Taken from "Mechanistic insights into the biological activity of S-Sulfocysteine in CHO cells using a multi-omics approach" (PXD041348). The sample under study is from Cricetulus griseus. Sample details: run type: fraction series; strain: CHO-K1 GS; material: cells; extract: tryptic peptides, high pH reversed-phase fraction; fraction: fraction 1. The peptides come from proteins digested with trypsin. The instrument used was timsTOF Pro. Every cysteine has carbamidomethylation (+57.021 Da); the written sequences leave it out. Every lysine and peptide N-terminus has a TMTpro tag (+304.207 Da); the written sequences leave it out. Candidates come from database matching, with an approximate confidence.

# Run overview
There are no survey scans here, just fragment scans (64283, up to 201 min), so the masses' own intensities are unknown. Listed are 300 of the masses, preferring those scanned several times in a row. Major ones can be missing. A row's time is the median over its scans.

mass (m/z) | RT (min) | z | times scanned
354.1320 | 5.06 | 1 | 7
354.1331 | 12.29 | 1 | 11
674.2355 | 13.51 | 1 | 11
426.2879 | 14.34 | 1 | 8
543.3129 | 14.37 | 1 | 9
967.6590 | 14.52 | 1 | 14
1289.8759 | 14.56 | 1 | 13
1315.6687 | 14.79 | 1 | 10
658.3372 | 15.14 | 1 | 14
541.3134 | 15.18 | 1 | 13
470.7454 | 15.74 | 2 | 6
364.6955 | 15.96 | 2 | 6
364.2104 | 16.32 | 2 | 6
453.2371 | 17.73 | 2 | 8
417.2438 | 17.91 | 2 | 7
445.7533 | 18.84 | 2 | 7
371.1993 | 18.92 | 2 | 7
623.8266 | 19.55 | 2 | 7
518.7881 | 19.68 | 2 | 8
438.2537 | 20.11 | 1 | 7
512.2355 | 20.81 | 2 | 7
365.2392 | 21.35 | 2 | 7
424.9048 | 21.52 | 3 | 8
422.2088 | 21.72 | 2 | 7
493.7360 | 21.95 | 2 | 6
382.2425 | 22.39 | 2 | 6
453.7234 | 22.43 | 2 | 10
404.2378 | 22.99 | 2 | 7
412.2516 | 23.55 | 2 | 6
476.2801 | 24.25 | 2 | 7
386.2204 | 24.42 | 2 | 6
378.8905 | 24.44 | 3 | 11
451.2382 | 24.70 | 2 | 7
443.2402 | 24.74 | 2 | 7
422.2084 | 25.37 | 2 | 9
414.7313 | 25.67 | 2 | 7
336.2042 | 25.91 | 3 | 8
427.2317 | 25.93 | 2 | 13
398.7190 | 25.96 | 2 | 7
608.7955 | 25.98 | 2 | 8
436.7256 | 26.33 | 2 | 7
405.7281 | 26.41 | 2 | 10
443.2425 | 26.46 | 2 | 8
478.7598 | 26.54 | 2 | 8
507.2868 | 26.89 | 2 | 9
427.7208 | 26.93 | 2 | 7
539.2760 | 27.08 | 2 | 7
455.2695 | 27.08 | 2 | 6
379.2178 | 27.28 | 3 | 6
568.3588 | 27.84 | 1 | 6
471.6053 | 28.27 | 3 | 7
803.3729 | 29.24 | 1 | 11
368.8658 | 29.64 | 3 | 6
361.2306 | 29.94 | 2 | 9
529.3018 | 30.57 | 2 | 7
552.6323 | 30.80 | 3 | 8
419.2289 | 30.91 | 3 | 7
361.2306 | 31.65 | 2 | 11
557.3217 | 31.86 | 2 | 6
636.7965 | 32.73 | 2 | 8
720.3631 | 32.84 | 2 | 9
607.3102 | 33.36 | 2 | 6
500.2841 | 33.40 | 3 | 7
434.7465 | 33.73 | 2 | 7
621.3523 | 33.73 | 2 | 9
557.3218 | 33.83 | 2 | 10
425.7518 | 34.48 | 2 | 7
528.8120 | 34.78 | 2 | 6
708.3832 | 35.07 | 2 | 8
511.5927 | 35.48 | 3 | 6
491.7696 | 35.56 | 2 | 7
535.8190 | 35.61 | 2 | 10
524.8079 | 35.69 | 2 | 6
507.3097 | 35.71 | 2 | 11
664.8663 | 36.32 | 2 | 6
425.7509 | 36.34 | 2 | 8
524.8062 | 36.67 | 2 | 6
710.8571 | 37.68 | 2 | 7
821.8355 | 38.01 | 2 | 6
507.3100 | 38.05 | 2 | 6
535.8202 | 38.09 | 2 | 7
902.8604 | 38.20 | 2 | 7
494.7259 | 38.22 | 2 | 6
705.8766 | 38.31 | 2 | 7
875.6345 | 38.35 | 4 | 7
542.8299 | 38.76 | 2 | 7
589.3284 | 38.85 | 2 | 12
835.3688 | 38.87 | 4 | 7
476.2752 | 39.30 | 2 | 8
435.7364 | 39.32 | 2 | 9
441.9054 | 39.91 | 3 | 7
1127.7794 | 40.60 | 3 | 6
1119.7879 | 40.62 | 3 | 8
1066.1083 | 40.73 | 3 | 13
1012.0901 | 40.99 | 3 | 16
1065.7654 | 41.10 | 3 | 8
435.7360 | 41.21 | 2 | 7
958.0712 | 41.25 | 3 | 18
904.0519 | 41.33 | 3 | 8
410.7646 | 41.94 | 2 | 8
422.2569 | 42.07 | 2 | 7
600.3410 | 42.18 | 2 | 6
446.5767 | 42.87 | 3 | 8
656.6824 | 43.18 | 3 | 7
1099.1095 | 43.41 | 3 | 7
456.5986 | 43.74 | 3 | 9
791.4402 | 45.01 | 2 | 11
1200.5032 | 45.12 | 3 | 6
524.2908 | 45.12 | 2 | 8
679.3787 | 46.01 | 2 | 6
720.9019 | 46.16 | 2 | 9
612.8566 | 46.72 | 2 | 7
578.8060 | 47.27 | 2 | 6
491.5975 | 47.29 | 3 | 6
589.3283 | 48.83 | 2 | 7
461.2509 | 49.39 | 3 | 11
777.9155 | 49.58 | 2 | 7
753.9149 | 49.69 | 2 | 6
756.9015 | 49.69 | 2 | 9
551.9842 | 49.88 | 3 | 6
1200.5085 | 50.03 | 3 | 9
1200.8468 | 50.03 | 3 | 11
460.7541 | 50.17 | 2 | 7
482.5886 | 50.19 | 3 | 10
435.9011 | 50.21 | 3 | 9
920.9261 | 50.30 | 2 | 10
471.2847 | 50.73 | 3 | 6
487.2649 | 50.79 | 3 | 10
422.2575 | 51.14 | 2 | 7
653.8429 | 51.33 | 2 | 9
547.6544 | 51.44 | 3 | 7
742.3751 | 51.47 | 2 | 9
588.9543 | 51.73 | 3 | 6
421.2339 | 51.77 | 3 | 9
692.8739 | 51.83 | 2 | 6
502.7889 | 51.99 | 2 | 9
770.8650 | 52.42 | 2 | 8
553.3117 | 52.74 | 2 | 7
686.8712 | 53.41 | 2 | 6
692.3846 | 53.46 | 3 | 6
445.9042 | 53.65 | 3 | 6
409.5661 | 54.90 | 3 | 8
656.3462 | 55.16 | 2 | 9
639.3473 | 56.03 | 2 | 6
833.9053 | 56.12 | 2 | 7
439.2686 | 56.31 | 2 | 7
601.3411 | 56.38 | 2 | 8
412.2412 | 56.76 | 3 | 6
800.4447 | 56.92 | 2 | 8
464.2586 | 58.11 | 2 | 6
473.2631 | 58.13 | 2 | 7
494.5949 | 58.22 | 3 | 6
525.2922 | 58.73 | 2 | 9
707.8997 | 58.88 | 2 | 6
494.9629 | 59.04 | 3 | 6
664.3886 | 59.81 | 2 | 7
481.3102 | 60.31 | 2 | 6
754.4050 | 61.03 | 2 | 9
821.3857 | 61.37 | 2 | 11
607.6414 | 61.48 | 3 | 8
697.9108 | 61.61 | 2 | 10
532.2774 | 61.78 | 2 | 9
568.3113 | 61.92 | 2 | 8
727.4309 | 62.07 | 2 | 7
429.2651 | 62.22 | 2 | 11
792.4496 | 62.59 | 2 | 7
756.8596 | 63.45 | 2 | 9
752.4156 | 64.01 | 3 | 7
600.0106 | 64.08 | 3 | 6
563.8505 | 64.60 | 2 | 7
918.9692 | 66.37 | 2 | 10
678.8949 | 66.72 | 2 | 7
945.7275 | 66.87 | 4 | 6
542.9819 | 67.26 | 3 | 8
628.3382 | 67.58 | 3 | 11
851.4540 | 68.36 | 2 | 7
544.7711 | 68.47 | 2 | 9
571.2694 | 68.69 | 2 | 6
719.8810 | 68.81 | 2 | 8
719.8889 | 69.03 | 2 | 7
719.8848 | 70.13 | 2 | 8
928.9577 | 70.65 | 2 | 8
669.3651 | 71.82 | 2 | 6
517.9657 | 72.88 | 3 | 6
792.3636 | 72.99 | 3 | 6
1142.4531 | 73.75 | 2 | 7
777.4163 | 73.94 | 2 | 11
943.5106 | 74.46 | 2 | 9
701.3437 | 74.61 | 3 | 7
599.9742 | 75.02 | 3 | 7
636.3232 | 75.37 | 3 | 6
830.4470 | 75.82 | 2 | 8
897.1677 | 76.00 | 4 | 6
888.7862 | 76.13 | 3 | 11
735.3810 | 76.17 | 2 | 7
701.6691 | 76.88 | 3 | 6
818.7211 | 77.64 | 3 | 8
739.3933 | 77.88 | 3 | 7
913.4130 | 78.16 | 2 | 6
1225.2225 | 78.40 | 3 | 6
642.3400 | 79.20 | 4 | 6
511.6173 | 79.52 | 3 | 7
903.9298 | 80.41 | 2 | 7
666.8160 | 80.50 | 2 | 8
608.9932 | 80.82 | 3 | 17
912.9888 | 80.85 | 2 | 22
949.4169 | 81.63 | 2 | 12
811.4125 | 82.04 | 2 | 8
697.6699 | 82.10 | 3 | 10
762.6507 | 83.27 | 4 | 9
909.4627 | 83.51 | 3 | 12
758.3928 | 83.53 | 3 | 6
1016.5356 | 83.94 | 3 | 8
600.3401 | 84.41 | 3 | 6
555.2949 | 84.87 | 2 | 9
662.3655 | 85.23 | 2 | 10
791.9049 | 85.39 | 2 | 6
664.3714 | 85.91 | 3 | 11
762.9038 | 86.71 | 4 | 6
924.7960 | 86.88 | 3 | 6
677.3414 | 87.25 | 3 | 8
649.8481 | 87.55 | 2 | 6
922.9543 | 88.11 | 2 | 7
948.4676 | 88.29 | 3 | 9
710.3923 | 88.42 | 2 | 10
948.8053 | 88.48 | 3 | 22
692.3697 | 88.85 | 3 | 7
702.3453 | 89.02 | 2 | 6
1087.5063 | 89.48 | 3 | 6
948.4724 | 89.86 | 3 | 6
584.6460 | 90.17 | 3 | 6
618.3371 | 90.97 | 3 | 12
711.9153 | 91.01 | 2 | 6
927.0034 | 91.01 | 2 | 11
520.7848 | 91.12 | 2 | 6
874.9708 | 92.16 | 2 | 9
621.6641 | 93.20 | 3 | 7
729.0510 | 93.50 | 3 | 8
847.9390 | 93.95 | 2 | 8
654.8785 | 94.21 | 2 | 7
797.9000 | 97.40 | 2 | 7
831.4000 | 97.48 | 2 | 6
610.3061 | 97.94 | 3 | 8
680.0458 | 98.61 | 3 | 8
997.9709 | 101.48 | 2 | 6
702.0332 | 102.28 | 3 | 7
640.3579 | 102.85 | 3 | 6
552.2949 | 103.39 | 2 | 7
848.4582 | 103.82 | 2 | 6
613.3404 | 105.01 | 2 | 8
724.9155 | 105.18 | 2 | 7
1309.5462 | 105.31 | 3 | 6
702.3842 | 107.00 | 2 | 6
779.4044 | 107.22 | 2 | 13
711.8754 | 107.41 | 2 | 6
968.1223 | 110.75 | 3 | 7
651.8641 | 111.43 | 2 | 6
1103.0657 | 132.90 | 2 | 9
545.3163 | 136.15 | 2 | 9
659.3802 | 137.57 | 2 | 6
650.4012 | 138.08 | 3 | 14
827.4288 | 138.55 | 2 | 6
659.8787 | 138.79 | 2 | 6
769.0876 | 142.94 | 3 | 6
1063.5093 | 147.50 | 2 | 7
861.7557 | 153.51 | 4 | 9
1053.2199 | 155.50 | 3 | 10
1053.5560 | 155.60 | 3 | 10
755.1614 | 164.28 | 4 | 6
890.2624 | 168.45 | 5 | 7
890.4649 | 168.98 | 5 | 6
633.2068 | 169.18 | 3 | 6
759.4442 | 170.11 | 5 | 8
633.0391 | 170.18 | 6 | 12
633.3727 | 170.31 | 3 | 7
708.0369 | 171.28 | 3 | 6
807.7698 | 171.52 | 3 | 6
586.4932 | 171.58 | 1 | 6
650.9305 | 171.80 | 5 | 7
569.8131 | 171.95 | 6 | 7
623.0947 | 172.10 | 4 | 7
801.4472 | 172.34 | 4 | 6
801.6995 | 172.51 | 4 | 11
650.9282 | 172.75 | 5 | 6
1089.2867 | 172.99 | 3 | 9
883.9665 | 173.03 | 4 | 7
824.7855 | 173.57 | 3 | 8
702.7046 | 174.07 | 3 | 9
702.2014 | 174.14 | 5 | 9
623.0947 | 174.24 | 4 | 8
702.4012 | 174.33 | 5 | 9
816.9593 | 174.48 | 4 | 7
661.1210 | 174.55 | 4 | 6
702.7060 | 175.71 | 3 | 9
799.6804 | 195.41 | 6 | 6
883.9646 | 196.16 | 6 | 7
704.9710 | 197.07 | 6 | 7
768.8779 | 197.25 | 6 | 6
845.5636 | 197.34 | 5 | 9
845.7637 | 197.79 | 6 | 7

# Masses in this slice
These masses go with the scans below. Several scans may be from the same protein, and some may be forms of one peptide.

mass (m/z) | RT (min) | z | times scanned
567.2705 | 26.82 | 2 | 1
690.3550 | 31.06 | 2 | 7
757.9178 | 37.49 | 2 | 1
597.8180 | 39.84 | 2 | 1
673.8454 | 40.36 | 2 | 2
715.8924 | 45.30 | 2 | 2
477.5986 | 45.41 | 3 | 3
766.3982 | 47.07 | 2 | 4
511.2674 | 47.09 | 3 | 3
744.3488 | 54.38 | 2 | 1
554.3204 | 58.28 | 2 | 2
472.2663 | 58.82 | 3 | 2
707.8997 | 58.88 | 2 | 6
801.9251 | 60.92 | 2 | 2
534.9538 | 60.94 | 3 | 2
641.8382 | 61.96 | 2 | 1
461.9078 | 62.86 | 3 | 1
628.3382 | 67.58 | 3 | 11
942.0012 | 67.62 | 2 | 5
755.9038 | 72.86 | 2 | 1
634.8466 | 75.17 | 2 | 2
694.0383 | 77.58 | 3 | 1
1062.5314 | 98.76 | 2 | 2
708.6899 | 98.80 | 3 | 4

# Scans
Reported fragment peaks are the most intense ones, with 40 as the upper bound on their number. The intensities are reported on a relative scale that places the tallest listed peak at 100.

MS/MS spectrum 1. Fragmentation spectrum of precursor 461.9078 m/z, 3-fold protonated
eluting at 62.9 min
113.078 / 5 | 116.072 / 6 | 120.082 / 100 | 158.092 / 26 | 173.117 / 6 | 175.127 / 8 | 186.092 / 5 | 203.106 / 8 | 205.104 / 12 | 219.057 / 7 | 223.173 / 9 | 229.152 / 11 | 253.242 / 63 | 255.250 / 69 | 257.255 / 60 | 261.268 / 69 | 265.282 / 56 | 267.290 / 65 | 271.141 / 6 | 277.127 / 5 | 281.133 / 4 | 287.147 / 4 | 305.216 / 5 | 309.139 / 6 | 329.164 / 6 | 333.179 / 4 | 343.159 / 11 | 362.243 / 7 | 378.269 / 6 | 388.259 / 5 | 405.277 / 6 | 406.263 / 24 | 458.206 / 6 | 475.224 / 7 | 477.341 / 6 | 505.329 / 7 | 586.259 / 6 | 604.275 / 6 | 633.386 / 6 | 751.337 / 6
Best candidate: TVQFEENGR
Probability: 0.98
Also possible: none in contention
Peak assignments: 475.22 y4, 604.28 y5 +E, 751.34 y6 +F, 406.26 b1 +T, 505.33 b2 +V, 633.39 b3 +Q, 158.09 y1-NH3, 458.21 y4-NH3, 586.26 y5-H2O, 378.27 a1, 477.34 a2, 120.08 F immonium, 305.22 cleaved tag

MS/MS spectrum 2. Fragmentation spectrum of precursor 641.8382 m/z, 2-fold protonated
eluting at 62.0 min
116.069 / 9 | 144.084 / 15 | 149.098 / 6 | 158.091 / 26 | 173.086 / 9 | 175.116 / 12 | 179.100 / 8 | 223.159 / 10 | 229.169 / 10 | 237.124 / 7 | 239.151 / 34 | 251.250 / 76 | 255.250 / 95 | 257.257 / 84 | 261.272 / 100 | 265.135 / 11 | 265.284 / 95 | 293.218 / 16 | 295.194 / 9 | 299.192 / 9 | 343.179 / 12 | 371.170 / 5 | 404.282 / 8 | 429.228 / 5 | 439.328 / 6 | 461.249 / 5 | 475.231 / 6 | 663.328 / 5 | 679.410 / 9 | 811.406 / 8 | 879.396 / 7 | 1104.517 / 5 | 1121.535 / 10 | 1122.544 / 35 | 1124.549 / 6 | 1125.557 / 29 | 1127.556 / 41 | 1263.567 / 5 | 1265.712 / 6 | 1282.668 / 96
Best candidate: VQFEENGR
Probability: 0.45
Also possible: none in contention
Peak assignments: 175.12 y1 +R, 475.23 y4 +ENG, 879.40 y7 +QFE, 404.28 b1 +V, 679.41 b3 +QF, 158.09 y1-NH3, 1282.67 p

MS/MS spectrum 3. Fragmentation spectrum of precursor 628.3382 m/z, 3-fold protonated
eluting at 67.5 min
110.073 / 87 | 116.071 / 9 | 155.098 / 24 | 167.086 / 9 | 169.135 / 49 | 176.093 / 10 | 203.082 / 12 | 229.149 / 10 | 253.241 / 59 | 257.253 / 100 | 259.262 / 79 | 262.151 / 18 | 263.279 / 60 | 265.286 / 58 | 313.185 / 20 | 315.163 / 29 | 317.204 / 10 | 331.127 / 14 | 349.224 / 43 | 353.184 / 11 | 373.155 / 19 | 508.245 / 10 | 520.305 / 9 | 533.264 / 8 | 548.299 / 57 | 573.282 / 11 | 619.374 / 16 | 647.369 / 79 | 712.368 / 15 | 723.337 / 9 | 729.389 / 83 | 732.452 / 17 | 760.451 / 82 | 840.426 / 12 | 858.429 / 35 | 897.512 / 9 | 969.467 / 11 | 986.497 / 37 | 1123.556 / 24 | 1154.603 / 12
Best candidate: GGEVLHQEPVGVDSR
Probability: 0.99
Also possible: none in contention
Peak assignments: 262.15 y2 +SR, 533.26 y5 +GVD, 729.39 y7 +PV, 858.43 y8 +E, 986.50 y9 +Q, 1123.56 y10 +H, 548.30 b3 +GGE, 647.37 b4 +V, 760.45 b5 +L, 897.51 b6 +H, 1154.60 b8 +QE, 712.37 y7-NH3, 840.43 y8-H2O, 969.47 y9-NH3, 520.31 a3, 619.37 a4, 110.07 H immonium

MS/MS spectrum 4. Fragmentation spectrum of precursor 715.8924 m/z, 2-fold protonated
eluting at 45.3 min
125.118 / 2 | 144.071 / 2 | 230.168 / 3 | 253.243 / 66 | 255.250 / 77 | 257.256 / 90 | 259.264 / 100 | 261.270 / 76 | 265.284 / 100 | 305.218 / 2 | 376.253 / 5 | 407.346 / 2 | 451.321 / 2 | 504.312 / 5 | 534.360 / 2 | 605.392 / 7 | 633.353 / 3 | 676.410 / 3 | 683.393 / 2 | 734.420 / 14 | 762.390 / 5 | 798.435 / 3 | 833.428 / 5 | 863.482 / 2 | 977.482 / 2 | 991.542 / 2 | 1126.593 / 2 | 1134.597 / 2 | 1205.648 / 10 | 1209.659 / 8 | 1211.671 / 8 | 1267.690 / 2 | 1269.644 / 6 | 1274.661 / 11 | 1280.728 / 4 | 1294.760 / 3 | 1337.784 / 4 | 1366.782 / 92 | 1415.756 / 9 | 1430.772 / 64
Best candidate: AQEEAM[Oxidation]K
Probability: 0.90
Also possible: none in contention
Peak assignments: 451.32 y1 +K, 798.44 y4 +EAM[Oxidation], 376.25 b1 +A, 504.31 b2 +Q, 633.35 b3 +E, 762.39 b4 +E, 833.43 b5 +A, 534.36 y2-CH4SO, 605.39 y3-CH4SO, 863.48 y5-CH4SO, 991.54 y6-CH4SO, 1430.77 p

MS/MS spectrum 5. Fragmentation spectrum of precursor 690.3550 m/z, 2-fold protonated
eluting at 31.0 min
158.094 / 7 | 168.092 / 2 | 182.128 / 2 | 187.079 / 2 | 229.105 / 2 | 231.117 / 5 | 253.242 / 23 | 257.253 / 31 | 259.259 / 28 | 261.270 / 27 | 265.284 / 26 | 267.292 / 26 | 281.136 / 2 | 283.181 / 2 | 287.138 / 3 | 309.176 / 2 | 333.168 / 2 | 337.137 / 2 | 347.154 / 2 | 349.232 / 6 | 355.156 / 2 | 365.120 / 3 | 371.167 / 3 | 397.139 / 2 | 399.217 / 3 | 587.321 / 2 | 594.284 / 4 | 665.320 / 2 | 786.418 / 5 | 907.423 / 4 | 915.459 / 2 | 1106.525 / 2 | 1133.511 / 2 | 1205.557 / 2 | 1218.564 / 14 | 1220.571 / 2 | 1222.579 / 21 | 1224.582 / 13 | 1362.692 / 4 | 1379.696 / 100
Best candidate: CEAQGGAQVR
Probability: 0.90
Also possible: none in contention
Peak assignments: 587.32 y6, 786.42 y8 +AQ, 915.46 y9 +E, 594.28 b2 +CE, 665.32 b3 +A, 907.42 b6 +QGG, 1106.53 b8 +AQ, 158.09 y1-NH3, 1379.70 p

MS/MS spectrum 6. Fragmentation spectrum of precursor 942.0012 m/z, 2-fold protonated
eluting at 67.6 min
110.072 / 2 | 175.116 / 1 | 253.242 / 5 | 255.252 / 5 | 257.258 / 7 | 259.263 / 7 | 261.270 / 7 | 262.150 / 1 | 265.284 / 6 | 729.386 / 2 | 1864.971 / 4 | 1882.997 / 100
Best candidate: GGEVLHQEPVGVDSR
Probability: 0.60
Also possible: none in contention
Peak assignments: 175.12 y1 +R, 262.15 y2 +S, 729.39 y7, 1883.00 p, 110.07 H immonium

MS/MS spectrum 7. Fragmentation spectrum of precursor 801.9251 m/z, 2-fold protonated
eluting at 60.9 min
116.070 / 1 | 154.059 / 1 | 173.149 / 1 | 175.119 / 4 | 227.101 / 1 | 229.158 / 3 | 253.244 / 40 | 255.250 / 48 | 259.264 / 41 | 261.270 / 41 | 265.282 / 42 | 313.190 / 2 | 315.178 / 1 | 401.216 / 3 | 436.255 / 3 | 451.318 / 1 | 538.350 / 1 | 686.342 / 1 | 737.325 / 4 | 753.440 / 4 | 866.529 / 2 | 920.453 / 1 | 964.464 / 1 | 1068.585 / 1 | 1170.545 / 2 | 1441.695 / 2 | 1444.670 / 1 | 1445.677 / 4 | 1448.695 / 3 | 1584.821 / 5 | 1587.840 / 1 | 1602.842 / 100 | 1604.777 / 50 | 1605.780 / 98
Best candidate: DDSDINTSK
Probability: 0.90
Also possible: none in contention
Peak assignments: 451.32 y1 +K, 538.35 y2 +S, 753.44 y4 +NT, 866.53 y5 +I, 1068.59 y7 +SD, 737.33 b4, 1602.84 p

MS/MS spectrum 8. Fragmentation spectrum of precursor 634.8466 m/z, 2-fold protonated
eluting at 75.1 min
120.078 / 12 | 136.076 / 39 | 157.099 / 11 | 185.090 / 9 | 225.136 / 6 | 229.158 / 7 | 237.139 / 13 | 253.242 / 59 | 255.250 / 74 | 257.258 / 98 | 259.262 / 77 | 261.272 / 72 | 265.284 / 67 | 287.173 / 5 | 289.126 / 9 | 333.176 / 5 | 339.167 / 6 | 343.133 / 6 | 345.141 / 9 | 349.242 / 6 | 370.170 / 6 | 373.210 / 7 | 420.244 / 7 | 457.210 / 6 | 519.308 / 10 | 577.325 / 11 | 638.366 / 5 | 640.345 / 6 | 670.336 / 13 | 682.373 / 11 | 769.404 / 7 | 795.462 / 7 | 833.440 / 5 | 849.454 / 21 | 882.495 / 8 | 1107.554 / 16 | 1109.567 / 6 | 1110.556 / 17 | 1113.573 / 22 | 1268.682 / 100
Best candidate: DVYLSPRD
Probability: 0.75
Also possible: none in contention
Peak assignments: 849.45 y7, 420.24 b1 +D, 519.31 b2 +V, 682.37 b3 +Y, 795.46 b4 +L, 882.50 b5 +S, 370.17 y3-NH3, 457.21 y4-NH3, 1268.68 p, 136.08 Y immonium

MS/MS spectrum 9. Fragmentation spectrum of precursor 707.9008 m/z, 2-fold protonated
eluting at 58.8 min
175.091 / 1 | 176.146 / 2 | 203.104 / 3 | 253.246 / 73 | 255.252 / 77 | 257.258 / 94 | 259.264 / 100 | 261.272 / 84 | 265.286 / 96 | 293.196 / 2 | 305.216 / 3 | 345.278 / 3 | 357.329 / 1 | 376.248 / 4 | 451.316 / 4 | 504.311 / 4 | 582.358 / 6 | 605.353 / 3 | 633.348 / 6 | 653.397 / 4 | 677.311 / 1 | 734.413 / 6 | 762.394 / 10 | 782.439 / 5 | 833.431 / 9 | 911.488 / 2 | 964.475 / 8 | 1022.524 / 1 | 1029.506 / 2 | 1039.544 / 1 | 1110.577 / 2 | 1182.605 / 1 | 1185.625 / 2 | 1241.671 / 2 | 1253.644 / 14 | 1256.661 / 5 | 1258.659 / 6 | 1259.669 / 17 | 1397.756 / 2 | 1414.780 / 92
Against scan 4, this peptide measures about 15.98 Da lighter. The peaks in common include that scan's b1, b2, b3, b4, b5 and y1. Moved by the same mass: scan 4's y4 to 782.44.
Best candidate: AQEEAMK
Probability: 0.90
Also possible: none in contention
Peak assignments: 451.32 y1 +K, 582.36 y2 +M, 653.40 y3 +A, 782.44 y4 +E, 911.49 y5 +E, 1039.54 y6 +Q, 376.25 b1 +A, 504.31 b2 +Q, 633.35 b3 +E, 762.39 b4 +E, 833.43 b5 +A, 964.48 b6 +M, 1022.52 y6-NH3, 605.35 a3, 1414.78 p, 305.22 cleaved tag

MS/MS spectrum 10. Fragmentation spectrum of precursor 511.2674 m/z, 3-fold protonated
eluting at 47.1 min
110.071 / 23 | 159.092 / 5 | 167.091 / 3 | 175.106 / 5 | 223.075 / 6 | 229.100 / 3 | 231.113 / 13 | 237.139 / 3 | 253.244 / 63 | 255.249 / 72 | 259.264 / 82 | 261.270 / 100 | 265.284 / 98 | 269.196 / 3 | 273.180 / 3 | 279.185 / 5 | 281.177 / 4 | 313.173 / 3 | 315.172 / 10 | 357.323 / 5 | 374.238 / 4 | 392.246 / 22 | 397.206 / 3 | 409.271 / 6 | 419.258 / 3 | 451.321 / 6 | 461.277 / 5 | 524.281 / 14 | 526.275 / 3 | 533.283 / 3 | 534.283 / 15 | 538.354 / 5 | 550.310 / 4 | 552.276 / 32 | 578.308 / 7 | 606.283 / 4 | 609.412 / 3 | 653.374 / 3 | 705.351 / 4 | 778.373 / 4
Best candidate: SCPETDSK
Probability: 0.90
Also possible: none in contention
Peak assignments: 451.32 y1 +K, 538.35 y2 +S, 653.37 y3 +D, 392.25 b1 +S, 552.28 b2 +C, 778.37 b4 +PE, 524.28 a2

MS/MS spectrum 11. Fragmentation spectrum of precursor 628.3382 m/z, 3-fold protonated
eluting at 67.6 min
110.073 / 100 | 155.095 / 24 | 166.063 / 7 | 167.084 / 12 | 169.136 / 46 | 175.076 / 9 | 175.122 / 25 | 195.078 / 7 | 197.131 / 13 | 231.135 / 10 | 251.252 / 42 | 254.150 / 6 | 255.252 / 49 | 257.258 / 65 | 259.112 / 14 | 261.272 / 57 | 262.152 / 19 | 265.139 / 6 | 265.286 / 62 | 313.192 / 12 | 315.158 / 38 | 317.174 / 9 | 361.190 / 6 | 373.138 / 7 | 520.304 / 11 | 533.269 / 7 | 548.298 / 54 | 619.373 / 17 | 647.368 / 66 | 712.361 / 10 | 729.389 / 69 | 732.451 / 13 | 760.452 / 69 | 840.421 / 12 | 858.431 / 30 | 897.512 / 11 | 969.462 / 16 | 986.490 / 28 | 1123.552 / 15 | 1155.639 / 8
Same precursor as scan 3 and at about the same time. The peaks in common include scan 3's b5, b6, y2, y5, y7, y8, y9 and y10.
Best candidate: GGEVLHQEPVGVDSR
Probability: 0.99
Also possible: none in contention
Peak assignments: 262.15 y2 +SR, 533.27 y5 +GVD, 729.39 y7 +PV, 858.43 y8 +E, 986.49 y9 +Q, 1123.55 y10 +H, 548.30 b3 +GGE, 647.37 b4 +V, 760.45 b5 +L, 897.51 b6 +H, 712.36 y7-NH3, 840.42 y8-H2O, 969.46 y9-NH3, 520.30 a3, 619.37 a4, 254.15 int(PVG), 110.07 H immonium

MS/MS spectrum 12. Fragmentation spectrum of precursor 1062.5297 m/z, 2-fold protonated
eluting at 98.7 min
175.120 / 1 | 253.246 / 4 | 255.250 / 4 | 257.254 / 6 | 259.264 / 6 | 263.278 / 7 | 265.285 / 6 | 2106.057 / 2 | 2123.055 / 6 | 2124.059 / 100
Best candidate: CSSEPVGAGVAALTSEER
Probability: 0.60
Also possible: none in contention
Peak assignments: 175.12 y1 +R, 2124.06 p

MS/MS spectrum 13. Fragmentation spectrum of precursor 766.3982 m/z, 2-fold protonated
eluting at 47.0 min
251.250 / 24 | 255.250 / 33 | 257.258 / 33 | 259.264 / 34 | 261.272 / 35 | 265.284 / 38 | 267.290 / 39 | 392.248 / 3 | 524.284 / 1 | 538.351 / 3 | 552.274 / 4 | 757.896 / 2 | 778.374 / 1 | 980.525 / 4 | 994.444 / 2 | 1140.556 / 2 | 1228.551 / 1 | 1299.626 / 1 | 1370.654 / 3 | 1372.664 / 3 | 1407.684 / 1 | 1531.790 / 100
Same neutral mass as scan 10, in a different charge state and at about the same time. Recurring here: scan 10's b1, b2, b4 and y2.
Best candidate: SCPETDSK
Probability: 0.90
Also possible: none in contention
Peak assignments: 538.35 y2 +SK, 980.53 y6, 1140.56 y7 +C, 392.25 b1 +S, 552.27 b2 +C, 778.37 b4 +PE, 994.44 b6 +TD, 524.28 a2, 757.90 p-NH3++, 1531.79 p

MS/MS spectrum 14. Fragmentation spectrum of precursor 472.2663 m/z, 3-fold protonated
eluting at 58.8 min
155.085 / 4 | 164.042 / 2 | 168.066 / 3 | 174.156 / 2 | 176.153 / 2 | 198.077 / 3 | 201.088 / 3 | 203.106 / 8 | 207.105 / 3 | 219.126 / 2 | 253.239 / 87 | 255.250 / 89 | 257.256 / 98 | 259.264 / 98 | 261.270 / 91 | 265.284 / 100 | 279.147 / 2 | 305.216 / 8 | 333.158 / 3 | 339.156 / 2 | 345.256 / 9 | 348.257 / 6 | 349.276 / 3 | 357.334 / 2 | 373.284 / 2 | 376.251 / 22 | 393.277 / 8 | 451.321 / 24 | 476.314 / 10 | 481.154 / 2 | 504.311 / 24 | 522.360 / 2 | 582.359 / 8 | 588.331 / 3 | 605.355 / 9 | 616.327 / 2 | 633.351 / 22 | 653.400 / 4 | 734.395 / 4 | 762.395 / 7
Same neutral mass as scan 9, in a different charge state and at about the same time. The peaks in common include scan 9's b1, b2, b3, b4, y1, y2 and y3.
Best candidate: AQEEAMK
Probability: 0.99
Also possible: none in contention
Peak assignments: 451.32 y1 +K, 582.36 y2 +M, 653.40 y3 +A, 376.25 b1 +A, 504.31 b2 +Q, 633.35 b3 +E, 762.40 b4 +E, 616.33 b3-NH3, 348.26 a1, 476.31 a2, 605.36 a3, 734.40 a4, 305.22 cleaved tag

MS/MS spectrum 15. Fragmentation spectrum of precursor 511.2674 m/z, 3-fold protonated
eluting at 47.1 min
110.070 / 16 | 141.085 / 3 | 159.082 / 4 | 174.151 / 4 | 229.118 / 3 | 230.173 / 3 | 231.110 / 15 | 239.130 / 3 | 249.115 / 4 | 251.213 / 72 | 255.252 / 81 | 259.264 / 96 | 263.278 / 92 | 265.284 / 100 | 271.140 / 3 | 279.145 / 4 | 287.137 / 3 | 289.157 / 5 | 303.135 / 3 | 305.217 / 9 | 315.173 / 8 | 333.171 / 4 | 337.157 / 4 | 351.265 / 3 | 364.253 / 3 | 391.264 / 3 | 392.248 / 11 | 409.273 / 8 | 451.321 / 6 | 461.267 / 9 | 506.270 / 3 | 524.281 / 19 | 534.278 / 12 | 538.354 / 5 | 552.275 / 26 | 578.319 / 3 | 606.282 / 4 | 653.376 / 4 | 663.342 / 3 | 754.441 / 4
The same precursor as scan 10 and at about the same time. Shared peaks include that scan's b1, b2, y1, y2 and y3.
Best candidate: SCPETDSK
Probability: 0.90
Also possible: none in contention
Peak assignments: 451.32 y1 +K, 538.35 y2 +S, 653.38 y3 +D, 754.44 y4 +T, 392.25 b1 +S, 552.28 b2 +C, 364.25 a1, 524.28 a2, 305.22 cleaved tag

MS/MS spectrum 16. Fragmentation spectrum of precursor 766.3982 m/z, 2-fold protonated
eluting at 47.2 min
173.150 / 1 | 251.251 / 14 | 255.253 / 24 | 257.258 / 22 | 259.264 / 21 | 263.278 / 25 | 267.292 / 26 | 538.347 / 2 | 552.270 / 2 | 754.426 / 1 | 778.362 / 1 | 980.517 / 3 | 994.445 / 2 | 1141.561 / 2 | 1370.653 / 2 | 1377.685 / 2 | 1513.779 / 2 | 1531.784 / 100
Same precursor as scan 13 and at about the same time. The peaks in common include that scan's b2, b4, b6, y2 and y6.
Best candidate: SCPETDSK
Probability: 0.90
Also possible: none in contention
Peak assignments: 538.35 y2 +SK, 754.43 y4 +TD, 980.52 y6 +PE, 552.27 b2 +SC, 778.36 b4 +PE, 994.45 b6 +TD, 1531.78 p

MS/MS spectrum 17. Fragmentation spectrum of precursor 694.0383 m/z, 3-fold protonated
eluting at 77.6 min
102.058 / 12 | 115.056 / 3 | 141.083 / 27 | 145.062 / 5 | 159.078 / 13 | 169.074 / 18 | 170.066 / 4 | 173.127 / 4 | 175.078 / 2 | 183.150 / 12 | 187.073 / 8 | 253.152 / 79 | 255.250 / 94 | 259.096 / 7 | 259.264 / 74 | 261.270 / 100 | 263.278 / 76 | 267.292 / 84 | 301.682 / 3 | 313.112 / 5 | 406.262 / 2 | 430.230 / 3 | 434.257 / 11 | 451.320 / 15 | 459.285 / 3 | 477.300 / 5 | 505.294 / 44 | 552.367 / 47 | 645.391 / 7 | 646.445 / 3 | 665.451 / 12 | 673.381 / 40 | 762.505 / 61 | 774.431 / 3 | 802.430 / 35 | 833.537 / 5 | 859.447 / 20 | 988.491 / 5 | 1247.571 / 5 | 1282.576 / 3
Best candidate: EAPAEGEGSDAPITK
Probability: 0.99
Also possible: none in contention
Peak assignments: 451.32 y1 +K, 552.37 y2 +T, 665.45 y3 +I, 762.51 y4 +P, 833.54 y5 +A, 434.26 b1 +E, 505.29 b2 +A, 673.38 b4 +PA, 802.43 b5 +E, 859.45 b6 +G, 988.49 b7 +E, 1247.57 b10 +GSD, 406.26 a1, 477.30 a2, 645.39 a4, 774.43 a5

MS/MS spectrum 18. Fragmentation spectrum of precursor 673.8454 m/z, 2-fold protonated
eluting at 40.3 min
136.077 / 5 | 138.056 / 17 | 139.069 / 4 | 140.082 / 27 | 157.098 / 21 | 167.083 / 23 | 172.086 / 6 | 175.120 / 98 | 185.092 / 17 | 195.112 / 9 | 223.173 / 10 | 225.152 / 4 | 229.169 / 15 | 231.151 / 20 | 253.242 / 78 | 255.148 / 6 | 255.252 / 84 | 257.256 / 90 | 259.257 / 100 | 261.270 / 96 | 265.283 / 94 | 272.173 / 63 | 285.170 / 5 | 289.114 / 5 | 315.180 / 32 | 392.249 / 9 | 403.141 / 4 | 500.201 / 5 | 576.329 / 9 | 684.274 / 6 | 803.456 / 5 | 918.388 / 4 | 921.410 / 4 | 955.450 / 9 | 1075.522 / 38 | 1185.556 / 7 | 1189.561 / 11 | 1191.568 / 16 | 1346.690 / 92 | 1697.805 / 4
Best candidate: SPSPSAEDPR
Probability: 0.90
Also possible: none in contention
Peak assignments: 175.12 y1 +R, 272.17 y2 +P, 955.45 y9, 392.25 b1 +S, 576.33 b3 +PS, 1075.52 b8, 255.15 y2-NH3, 1346.69 p, 500.20 int(PSAED)

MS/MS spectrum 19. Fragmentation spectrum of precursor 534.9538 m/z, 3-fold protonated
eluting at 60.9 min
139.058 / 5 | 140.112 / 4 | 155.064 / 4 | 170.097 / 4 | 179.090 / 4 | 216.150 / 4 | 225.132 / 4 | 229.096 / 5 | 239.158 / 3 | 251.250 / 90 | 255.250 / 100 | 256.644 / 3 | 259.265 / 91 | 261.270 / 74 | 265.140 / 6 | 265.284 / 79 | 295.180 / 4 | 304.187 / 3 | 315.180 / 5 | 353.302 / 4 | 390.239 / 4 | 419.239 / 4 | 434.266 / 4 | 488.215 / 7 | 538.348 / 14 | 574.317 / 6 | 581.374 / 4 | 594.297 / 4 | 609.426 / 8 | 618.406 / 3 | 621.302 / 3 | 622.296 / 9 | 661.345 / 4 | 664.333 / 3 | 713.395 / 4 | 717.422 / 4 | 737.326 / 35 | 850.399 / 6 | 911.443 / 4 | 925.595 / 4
Best candidate: DDSDINTSK
Probability: 0.90
Also possible: none in contention
Peak assignments: 538.35 y2 +SK, 622.30 b3 +DDS, 737.33 b4 +D, 850.40 b5 +I, 594.30 a3

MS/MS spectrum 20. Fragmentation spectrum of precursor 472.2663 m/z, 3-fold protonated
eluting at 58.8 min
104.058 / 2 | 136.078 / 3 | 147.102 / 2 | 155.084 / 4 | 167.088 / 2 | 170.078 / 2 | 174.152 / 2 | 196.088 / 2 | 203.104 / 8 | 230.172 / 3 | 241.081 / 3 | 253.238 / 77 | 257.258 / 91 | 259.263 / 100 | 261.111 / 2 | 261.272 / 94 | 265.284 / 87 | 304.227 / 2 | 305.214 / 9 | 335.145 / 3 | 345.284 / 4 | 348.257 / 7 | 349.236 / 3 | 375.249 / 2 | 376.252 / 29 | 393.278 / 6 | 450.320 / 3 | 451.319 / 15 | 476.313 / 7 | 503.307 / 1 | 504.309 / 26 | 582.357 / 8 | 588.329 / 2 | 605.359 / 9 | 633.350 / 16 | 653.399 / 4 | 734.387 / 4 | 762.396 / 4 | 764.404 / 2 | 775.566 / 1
The same precursor as scan 14 and at about the same time. The peaks in common include scan 14's b1, b2, b3, b4, y1, y2 and y3.
Best candidate: AQEEAMK
Probability: 0.99
Also possible: none in contention
Peak assignments: 451.32 y1 +K, 582.36 y2 +M, 653.40 y3 +A, 376.25 b1 +A, 504.31 b2 +Q, 633.35 b3 +E, 762.40 b4 +E, 348.26 a1, 476.31 a2, 605.36 a3, 305.21 cleaved tag

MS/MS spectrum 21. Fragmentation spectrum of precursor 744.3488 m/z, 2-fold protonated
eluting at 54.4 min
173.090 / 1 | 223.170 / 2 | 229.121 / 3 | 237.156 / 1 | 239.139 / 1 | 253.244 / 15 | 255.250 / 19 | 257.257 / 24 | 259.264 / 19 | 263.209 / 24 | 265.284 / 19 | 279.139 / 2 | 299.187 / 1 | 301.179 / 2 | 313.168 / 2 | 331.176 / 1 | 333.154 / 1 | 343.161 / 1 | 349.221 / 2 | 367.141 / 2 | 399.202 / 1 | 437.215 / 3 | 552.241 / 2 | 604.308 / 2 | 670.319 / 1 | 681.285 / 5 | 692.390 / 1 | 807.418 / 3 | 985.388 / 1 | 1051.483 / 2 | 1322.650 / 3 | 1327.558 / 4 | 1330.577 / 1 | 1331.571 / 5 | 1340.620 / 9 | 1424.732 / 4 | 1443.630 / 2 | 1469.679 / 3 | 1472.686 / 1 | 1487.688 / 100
Best candidate: AQTSDEDRDF
Probability: 0.90
Also possible: none in contention
Peak assignments: 437.22 y3 +RDF, 552.24 y4 +D, 681.29 y5 +E, 692.39 b4, 807.42 b5 +D, 1051.48 b7 +ED, 1487.69 p

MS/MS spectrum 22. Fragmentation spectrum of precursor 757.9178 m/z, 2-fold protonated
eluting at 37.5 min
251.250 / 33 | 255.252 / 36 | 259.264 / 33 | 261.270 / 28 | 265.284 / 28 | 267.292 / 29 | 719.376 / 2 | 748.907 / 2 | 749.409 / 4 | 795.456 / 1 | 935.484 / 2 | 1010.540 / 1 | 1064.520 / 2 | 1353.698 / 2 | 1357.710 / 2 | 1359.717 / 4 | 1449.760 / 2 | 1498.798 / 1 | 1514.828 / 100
Best candidate: AESQSQEK
Probability: 0.90
Also possible: none in contention
Peak assignments: 795.46 y4, 1010.54 y6 +SQ, 935.48 b6, 1064.52 b7 +E, 748.91 p-H2O++, 749.41 p-NH3++, 1514.83 p

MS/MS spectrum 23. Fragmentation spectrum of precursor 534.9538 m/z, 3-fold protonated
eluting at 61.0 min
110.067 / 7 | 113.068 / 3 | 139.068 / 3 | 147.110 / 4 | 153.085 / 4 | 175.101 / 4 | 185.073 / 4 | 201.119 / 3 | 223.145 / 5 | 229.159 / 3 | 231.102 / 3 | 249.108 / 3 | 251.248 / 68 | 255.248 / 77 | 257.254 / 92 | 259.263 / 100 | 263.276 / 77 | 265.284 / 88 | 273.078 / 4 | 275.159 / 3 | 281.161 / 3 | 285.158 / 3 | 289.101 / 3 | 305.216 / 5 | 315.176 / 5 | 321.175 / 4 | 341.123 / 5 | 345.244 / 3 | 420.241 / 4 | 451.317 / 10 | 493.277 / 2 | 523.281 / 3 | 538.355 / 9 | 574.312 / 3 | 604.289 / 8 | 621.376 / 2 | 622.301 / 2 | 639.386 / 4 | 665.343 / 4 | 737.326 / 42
The same precursor as scan 19 and at about the same time. The peaks in common include scan 19's b3, b4 and y2.
Best candidate: DDSDINTSK
Probability: 0.90
Also possible: none in contention
Peak assignments: 451.32 y1 +K, 538.36 y2 +S, 420.24 b1 +D, 622.30 b3 +DS, 737.33 b4 +D, 604.29 b3-H2O, 305.22 cleaved tag

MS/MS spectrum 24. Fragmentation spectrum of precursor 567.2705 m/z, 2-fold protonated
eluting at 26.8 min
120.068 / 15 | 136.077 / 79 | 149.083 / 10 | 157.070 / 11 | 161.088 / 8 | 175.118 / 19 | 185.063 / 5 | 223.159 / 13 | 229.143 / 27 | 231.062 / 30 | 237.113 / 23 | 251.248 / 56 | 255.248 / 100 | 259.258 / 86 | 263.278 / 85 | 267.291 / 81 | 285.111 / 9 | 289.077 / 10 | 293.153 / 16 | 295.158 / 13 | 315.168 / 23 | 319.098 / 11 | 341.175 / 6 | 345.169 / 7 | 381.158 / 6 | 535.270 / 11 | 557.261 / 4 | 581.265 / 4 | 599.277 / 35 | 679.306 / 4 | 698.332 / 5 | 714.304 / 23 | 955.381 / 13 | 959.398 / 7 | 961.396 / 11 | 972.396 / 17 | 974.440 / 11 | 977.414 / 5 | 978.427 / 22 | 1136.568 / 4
Best candidate: DDYSSSR
Probability: 0.70
Also possible: none in contention
Peak assignments: 175.12 y1 +R, 599.28 y5, 714.30 y6 +D, 535.27 b2 +DD, 698.33 b3 +Y, 581.27 y5-H2O, 136.08 Y immonium

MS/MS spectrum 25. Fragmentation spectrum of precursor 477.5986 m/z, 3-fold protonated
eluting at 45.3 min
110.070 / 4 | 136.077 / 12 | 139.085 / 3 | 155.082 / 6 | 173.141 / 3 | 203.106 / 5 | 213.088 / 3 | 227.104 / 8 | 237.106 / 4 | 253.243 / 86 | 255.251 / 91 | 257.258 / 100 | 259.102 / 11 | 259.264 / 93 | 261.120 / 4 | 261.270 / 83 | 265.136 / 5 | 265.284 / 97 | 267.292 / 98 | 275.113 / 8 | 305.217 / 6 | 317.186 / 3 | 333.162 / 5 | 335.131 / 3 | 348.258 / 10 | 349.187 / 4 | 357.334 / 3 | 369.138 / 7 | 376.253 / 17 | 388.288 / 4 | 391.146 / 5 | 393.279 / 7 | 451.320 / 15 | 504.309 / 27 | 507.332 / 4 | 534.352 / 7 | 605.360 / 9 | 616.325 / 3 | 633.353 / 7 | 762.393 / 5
The same neutral mass as scan 4, in a different charge state and at about the same time. Recurring here: scan 4's b1, b2, b3, b4 and y1.
Best candidate: AQEEAM[Oxidation]K
Probability: 0.90
Also possible: none in contention
Peak assignments: 451.32 y1 +K, 376.25 b1 +A, 504.31 b2 +Q, 633.35 b3 +E, 762.39 b4 +E, 616.33 b3-NH3, 348.26 a1, 605.36 a3, 305.22 cleaved tag

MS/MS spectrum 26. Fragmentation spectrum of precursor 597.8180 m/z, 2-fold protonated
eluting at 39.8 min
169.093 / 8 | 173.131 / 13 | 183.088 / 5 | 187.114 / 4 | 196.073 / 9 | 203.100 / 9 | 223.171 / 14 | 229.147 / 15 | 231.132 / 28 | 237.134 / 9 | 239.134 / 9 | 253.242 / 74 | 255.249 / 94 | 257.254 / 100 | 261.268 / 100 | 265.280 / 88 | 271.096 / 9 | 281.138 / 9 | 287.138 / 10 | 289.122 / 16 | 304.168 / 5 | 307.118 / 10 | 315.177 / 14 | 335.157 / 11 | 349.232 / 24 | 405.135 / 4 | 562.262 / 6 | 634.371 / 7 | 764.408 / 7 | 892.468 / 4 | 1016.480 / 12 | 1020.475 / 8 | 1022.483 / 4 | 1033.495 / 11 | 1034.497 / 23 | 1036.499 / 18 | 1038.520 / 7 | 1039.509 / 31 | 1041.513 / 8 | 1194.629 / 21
Best candidate: unassigned

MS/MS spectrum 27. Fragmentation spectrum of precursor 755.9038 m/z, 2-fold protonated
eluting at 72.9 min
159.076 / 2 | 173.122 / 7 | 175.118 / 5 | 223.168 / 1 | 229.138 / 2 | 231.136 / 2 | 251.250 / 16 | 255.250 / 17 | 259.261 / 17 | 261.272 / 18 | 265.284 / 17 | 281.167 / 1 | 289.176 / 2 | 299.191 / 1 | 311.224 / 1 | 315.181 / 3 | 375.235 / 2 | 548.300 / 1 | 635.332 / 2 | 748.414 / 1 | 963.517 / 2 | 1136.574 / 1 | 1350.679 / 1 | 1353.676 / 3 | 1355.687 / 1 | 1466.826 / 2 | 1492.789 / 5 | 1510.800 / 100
Best candidate: NESLTATDSLR
Probability: 0.90
Also possible: none in contention
Peak assignments: 175.12 y1 +R, 375.24 y3 +SL, 963.52 y9, 548.30 b2 +NE, 635.33 b3 +S, 748.41 b4 +L, 1136.57 b8, 1510.80 p

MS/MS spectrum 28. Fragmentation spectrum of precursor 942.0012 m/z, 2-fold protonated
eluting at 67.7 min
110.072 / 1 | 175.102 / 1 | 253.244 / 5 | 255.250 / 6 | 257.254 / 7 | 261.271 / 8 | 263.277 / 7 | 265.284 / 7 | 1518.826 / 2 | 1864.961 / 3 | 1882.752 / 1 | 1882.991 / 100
Best candidate: GGEVLHQEPVGVDSR
Probability: 0.60
Also possible: none in contention
Peak assignments: 1882.99 p, 110.07 H immonium

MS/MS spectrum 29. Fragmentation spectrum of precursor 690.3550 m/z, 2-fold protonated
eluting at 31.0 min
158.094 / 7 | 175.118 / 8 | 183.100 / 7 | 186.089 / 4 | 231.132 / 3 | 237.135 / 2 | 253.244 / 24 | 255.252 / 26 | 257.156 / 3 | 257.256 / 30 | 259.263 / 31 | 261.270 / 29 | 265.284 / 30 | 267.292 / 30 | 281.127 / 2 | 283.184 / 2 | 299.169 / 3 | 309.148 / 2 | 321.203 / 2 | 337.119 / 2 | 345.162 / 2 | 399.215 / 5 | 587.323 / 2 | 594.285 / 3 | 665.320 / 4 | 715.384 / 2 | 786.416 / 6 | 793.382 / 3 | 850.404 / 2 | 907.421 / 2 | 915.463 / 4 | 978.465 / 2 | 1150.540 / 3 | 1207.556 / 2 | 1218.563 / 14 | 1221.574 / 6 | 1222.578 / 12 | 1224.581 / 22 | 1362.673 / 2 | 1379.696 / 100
Same precursor as scan 5 and at about the same time. The peaks in common include scan 5's b2, b3, b6, y6, y8 and y9.
Best candidate: CEAQGGAQVR
Probability: 0.90
Also possible: none in contention
Peak assignments: 175.12 y1 +R, 587.32 y6, 715.38 y7 +Q, 786.42 y8 +A, 915.46 y9 +E, 594.29 b2 +CE, 665.32 b3 +A, 793.38 b4 +Q, 850.40 b5 +G, 907.42 b6 +G, 978.47 b7 +A, 158.09 y1-NH3, 257.16 y2-NH3, 1379.70 p

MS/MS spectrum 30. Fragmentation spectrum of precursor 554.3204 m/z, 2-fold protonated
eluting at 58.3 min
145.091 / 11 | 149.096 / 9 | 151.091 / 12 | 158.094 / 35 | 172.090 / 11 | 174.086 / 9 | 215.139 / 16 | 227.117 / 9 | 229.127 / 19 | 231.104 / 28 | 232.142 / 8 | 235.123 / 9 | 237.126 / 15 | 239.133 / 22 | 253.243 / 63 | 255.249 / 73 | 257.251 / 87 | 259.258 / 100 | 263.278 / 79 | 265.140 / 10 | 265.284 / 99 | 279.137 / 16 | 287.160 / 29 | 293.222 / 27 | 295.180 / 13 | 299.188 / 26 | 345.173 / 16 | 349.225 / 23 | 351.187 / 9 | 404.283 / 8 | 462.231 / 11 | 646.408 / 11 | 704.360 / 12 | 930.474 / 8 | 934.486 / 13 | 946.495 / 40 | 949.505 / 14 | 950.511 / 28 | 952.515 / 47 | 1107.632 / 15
Best candidate: VLETEGR
Probability: 0.90
Also possible: none in contention
Peak assignments: 232.14 y2 +GR, 462.23 y4 +TE, 704.36 y6 +LE, 404.28 b1 +V, 646.41 b3 +LE, 158.09 y1-NH3, 1107.63 p

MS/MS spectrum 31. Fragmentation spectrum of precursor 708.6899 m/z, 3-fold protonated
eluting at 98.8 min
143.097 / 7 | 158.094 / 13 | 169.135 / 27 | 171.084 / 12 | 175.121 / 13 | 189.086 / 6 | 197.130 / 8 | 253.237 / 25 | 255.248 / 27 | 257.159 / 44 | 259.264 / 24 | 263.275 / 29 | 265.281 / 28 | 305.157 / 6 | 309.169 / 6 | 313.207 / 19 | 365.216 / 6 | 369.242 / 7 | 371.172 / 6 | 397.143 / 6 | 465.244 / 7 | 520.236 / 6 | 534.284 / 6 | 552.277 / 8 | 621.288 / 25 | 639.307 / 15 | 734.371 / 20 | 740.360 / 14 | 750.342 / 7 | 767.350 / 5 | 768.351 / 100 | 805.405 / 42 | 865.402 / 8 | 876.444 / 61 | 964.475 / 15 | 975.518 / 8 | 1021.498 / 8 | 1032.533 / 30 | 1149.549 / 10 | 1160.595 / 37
Best candidate: CSSEPVGAGVAALTSEER
Probability: 0.99
Also possible: none in contention
Peak assignments: 175.12 y1 +R, 520.24 y4 +SEE, 621.29 y5 +T, 734.37 y6 +L, 805.41 y7 +A, 876.44 y8 +A, 975.52 y9 +V, 1032.53 y10 +G, 1160.60 y12 +GA, 465.24 b1 +C, 552.28 b2 +S, 639.31 b3 +S, 768.35 b4 +E, 865.40 b5 +P, 964.48 b6 +V, 1021.50 b7 +G, 1149.55 b9 +AG, 158.09 y1-NH3, 750.34 b4-H2O, 740.36 a4, 169.14 int(PV-CO), 189.09 int(TS), 197.13 int(PV)

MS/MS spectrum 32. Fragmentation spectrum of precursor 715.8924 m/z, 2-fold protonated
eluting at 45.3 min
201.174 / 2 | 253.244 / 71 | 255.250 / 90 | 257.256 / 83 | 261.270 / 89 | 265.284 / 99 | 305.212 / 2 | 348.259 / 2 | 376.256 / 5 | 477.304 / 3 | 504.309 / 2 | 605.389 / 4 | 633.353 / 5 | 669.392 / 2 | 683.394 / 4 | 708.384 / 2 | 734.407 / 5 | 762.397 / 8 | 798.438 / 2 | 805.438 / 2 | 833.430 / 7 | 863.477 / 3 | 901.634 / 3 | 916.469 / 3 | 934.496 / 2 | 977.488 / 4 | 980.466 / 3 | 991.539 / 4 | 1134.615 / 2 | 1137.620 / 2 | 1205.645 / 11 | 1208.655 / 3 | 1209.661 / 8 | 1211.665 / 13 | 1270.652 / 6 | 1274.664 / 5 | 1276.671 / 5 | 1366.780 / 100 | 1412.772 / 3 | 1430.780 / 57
The same precursor as scan 4 and at about the same time. Recurring here: scan 4's b1, b2, b3, b4, b5 and y4.
Best candidate: AQEEAM[Oxidation]K
Probability: 0.90
Also possible: none in contention
Peak assignments: 669.39 y3 +AM[Oxidation]K, 798.44 y4 +E, 376.26 b1 +A, 504.31 b2 +Q, 633.35 b3 +E, 762.40 b4 +E, 833.43 b5 +A, 980.47 b6 +M[Oxidation], 863.48 y5-CH4SO, 991.54 y6-CH4SO, 916.47 b6-CH4SO, 348.26 a1, 805.44 a5, 1430.78 p, 305.21 cleaved tag

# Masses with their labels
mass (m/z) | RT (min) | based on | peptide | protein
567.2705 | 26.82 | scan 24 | DDYSSSR (uncertain) | Rbmx, if the peptide is right
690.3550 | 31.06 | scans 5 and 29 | CEAQGGAQVR | ICAM1
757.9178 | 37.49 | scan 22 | AESQSQEK | Sh3pxd2a
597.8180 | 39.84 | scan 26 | unlabelled | -
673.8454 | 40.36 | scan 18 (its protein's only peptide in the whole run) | SPSPSAEDPR | Mta3 (rests on one peptide)
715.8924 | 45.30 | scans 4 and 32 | AQEEAM[Oxidation]K | ICAM1
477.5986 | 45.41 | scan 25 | AQEEAM[Oxidation]K | ICAM1
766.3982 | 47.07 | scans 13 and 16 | SCPETDSK | Peroxisomal carnitine O-octanoyltransferase (A0A061IKE6)
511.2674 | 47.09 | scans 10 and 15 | SCPETDSK | Peroxisomal carnitine O-octanoyltransferase (A0A061IKE6)
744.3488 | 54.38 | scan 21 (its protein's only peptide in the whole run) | AQTSDEDRDF | Slirp (rests on one peptide)
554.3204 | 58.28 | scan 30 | VLETEGR | Peroxisomal carnitine O-octanoyltransferase (A0A061IKE6)
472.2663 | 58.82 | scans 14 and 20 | AQEEAMK | ICAM1
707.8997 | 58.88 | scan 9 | AQEEAMK | ICAM1
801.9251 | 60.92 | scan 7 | DDSDINTSK | Sh3pxd2a
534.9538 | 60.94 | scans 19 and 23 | DDSDINTSK | Sh3pxd2a
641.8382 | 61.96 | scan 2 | VQFEENGR (only a guess) | Cct3, if the peptide is right
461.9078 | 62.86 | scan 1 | TVQFEENGR | Cct3
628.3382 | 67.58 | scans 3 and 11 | GGEVLHQEPVGVDSR | ICAM1
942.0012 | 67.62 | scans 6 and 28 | GGEVLHQEPVGVDSR (uncertain) | ICAM1, if the peptide is right
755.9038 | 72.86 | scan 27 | NESLTATDSLR | Sh3pxd2a
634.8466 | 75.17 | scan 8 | DVYLSPRD (uncertain) | Rbmx, if the peptide is right
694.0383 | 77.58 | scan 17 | EAPAEGEGSDAPITK | Sh3pxd2a
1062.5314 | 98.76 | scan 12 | CSSEPVGAGVAALTSEER (uncertain) | Peroxisomal carnitine O-octanoyltransferase (A0A061IKE6), if the peptide is right
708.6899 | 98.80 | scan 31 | CSSEPVGAGVAALTSEER | Peroxisomal carnitine O-octanoyltransferase (A0A061IKE6)

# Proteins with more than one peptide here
- Scans 3, 4, 5, 9, 11, 14, 20, 25, 29 and 32: 3 peptides of Intercellular adhesion molecule 1 (ICAM1, Q9ERF7). These scans cover residues 152-166, 332-341 and 515-521 of its 527 residues. Scans 6 and 28 may belong here too.
- Scans 7, 17, 19, 22, 23 and 27: 4 peptides of SH3 and PX domain-containing protein 2A (Sh3pxd2a, A0A8C2QLR4). These scans cover residues 228-236, 360-374, 763-770 and 992-1002 of its 1125 residues.
- Scans 10, 13, 15, 16, 30 and 31: 3 peptides of Peroxisomal carnitine O-octanoyltransferase (H671_1g3423, A0A061IKE6). These scans cover residues 420-437, 538-544 and 775-782 of its 804 residues. Scan 12 may belong here too.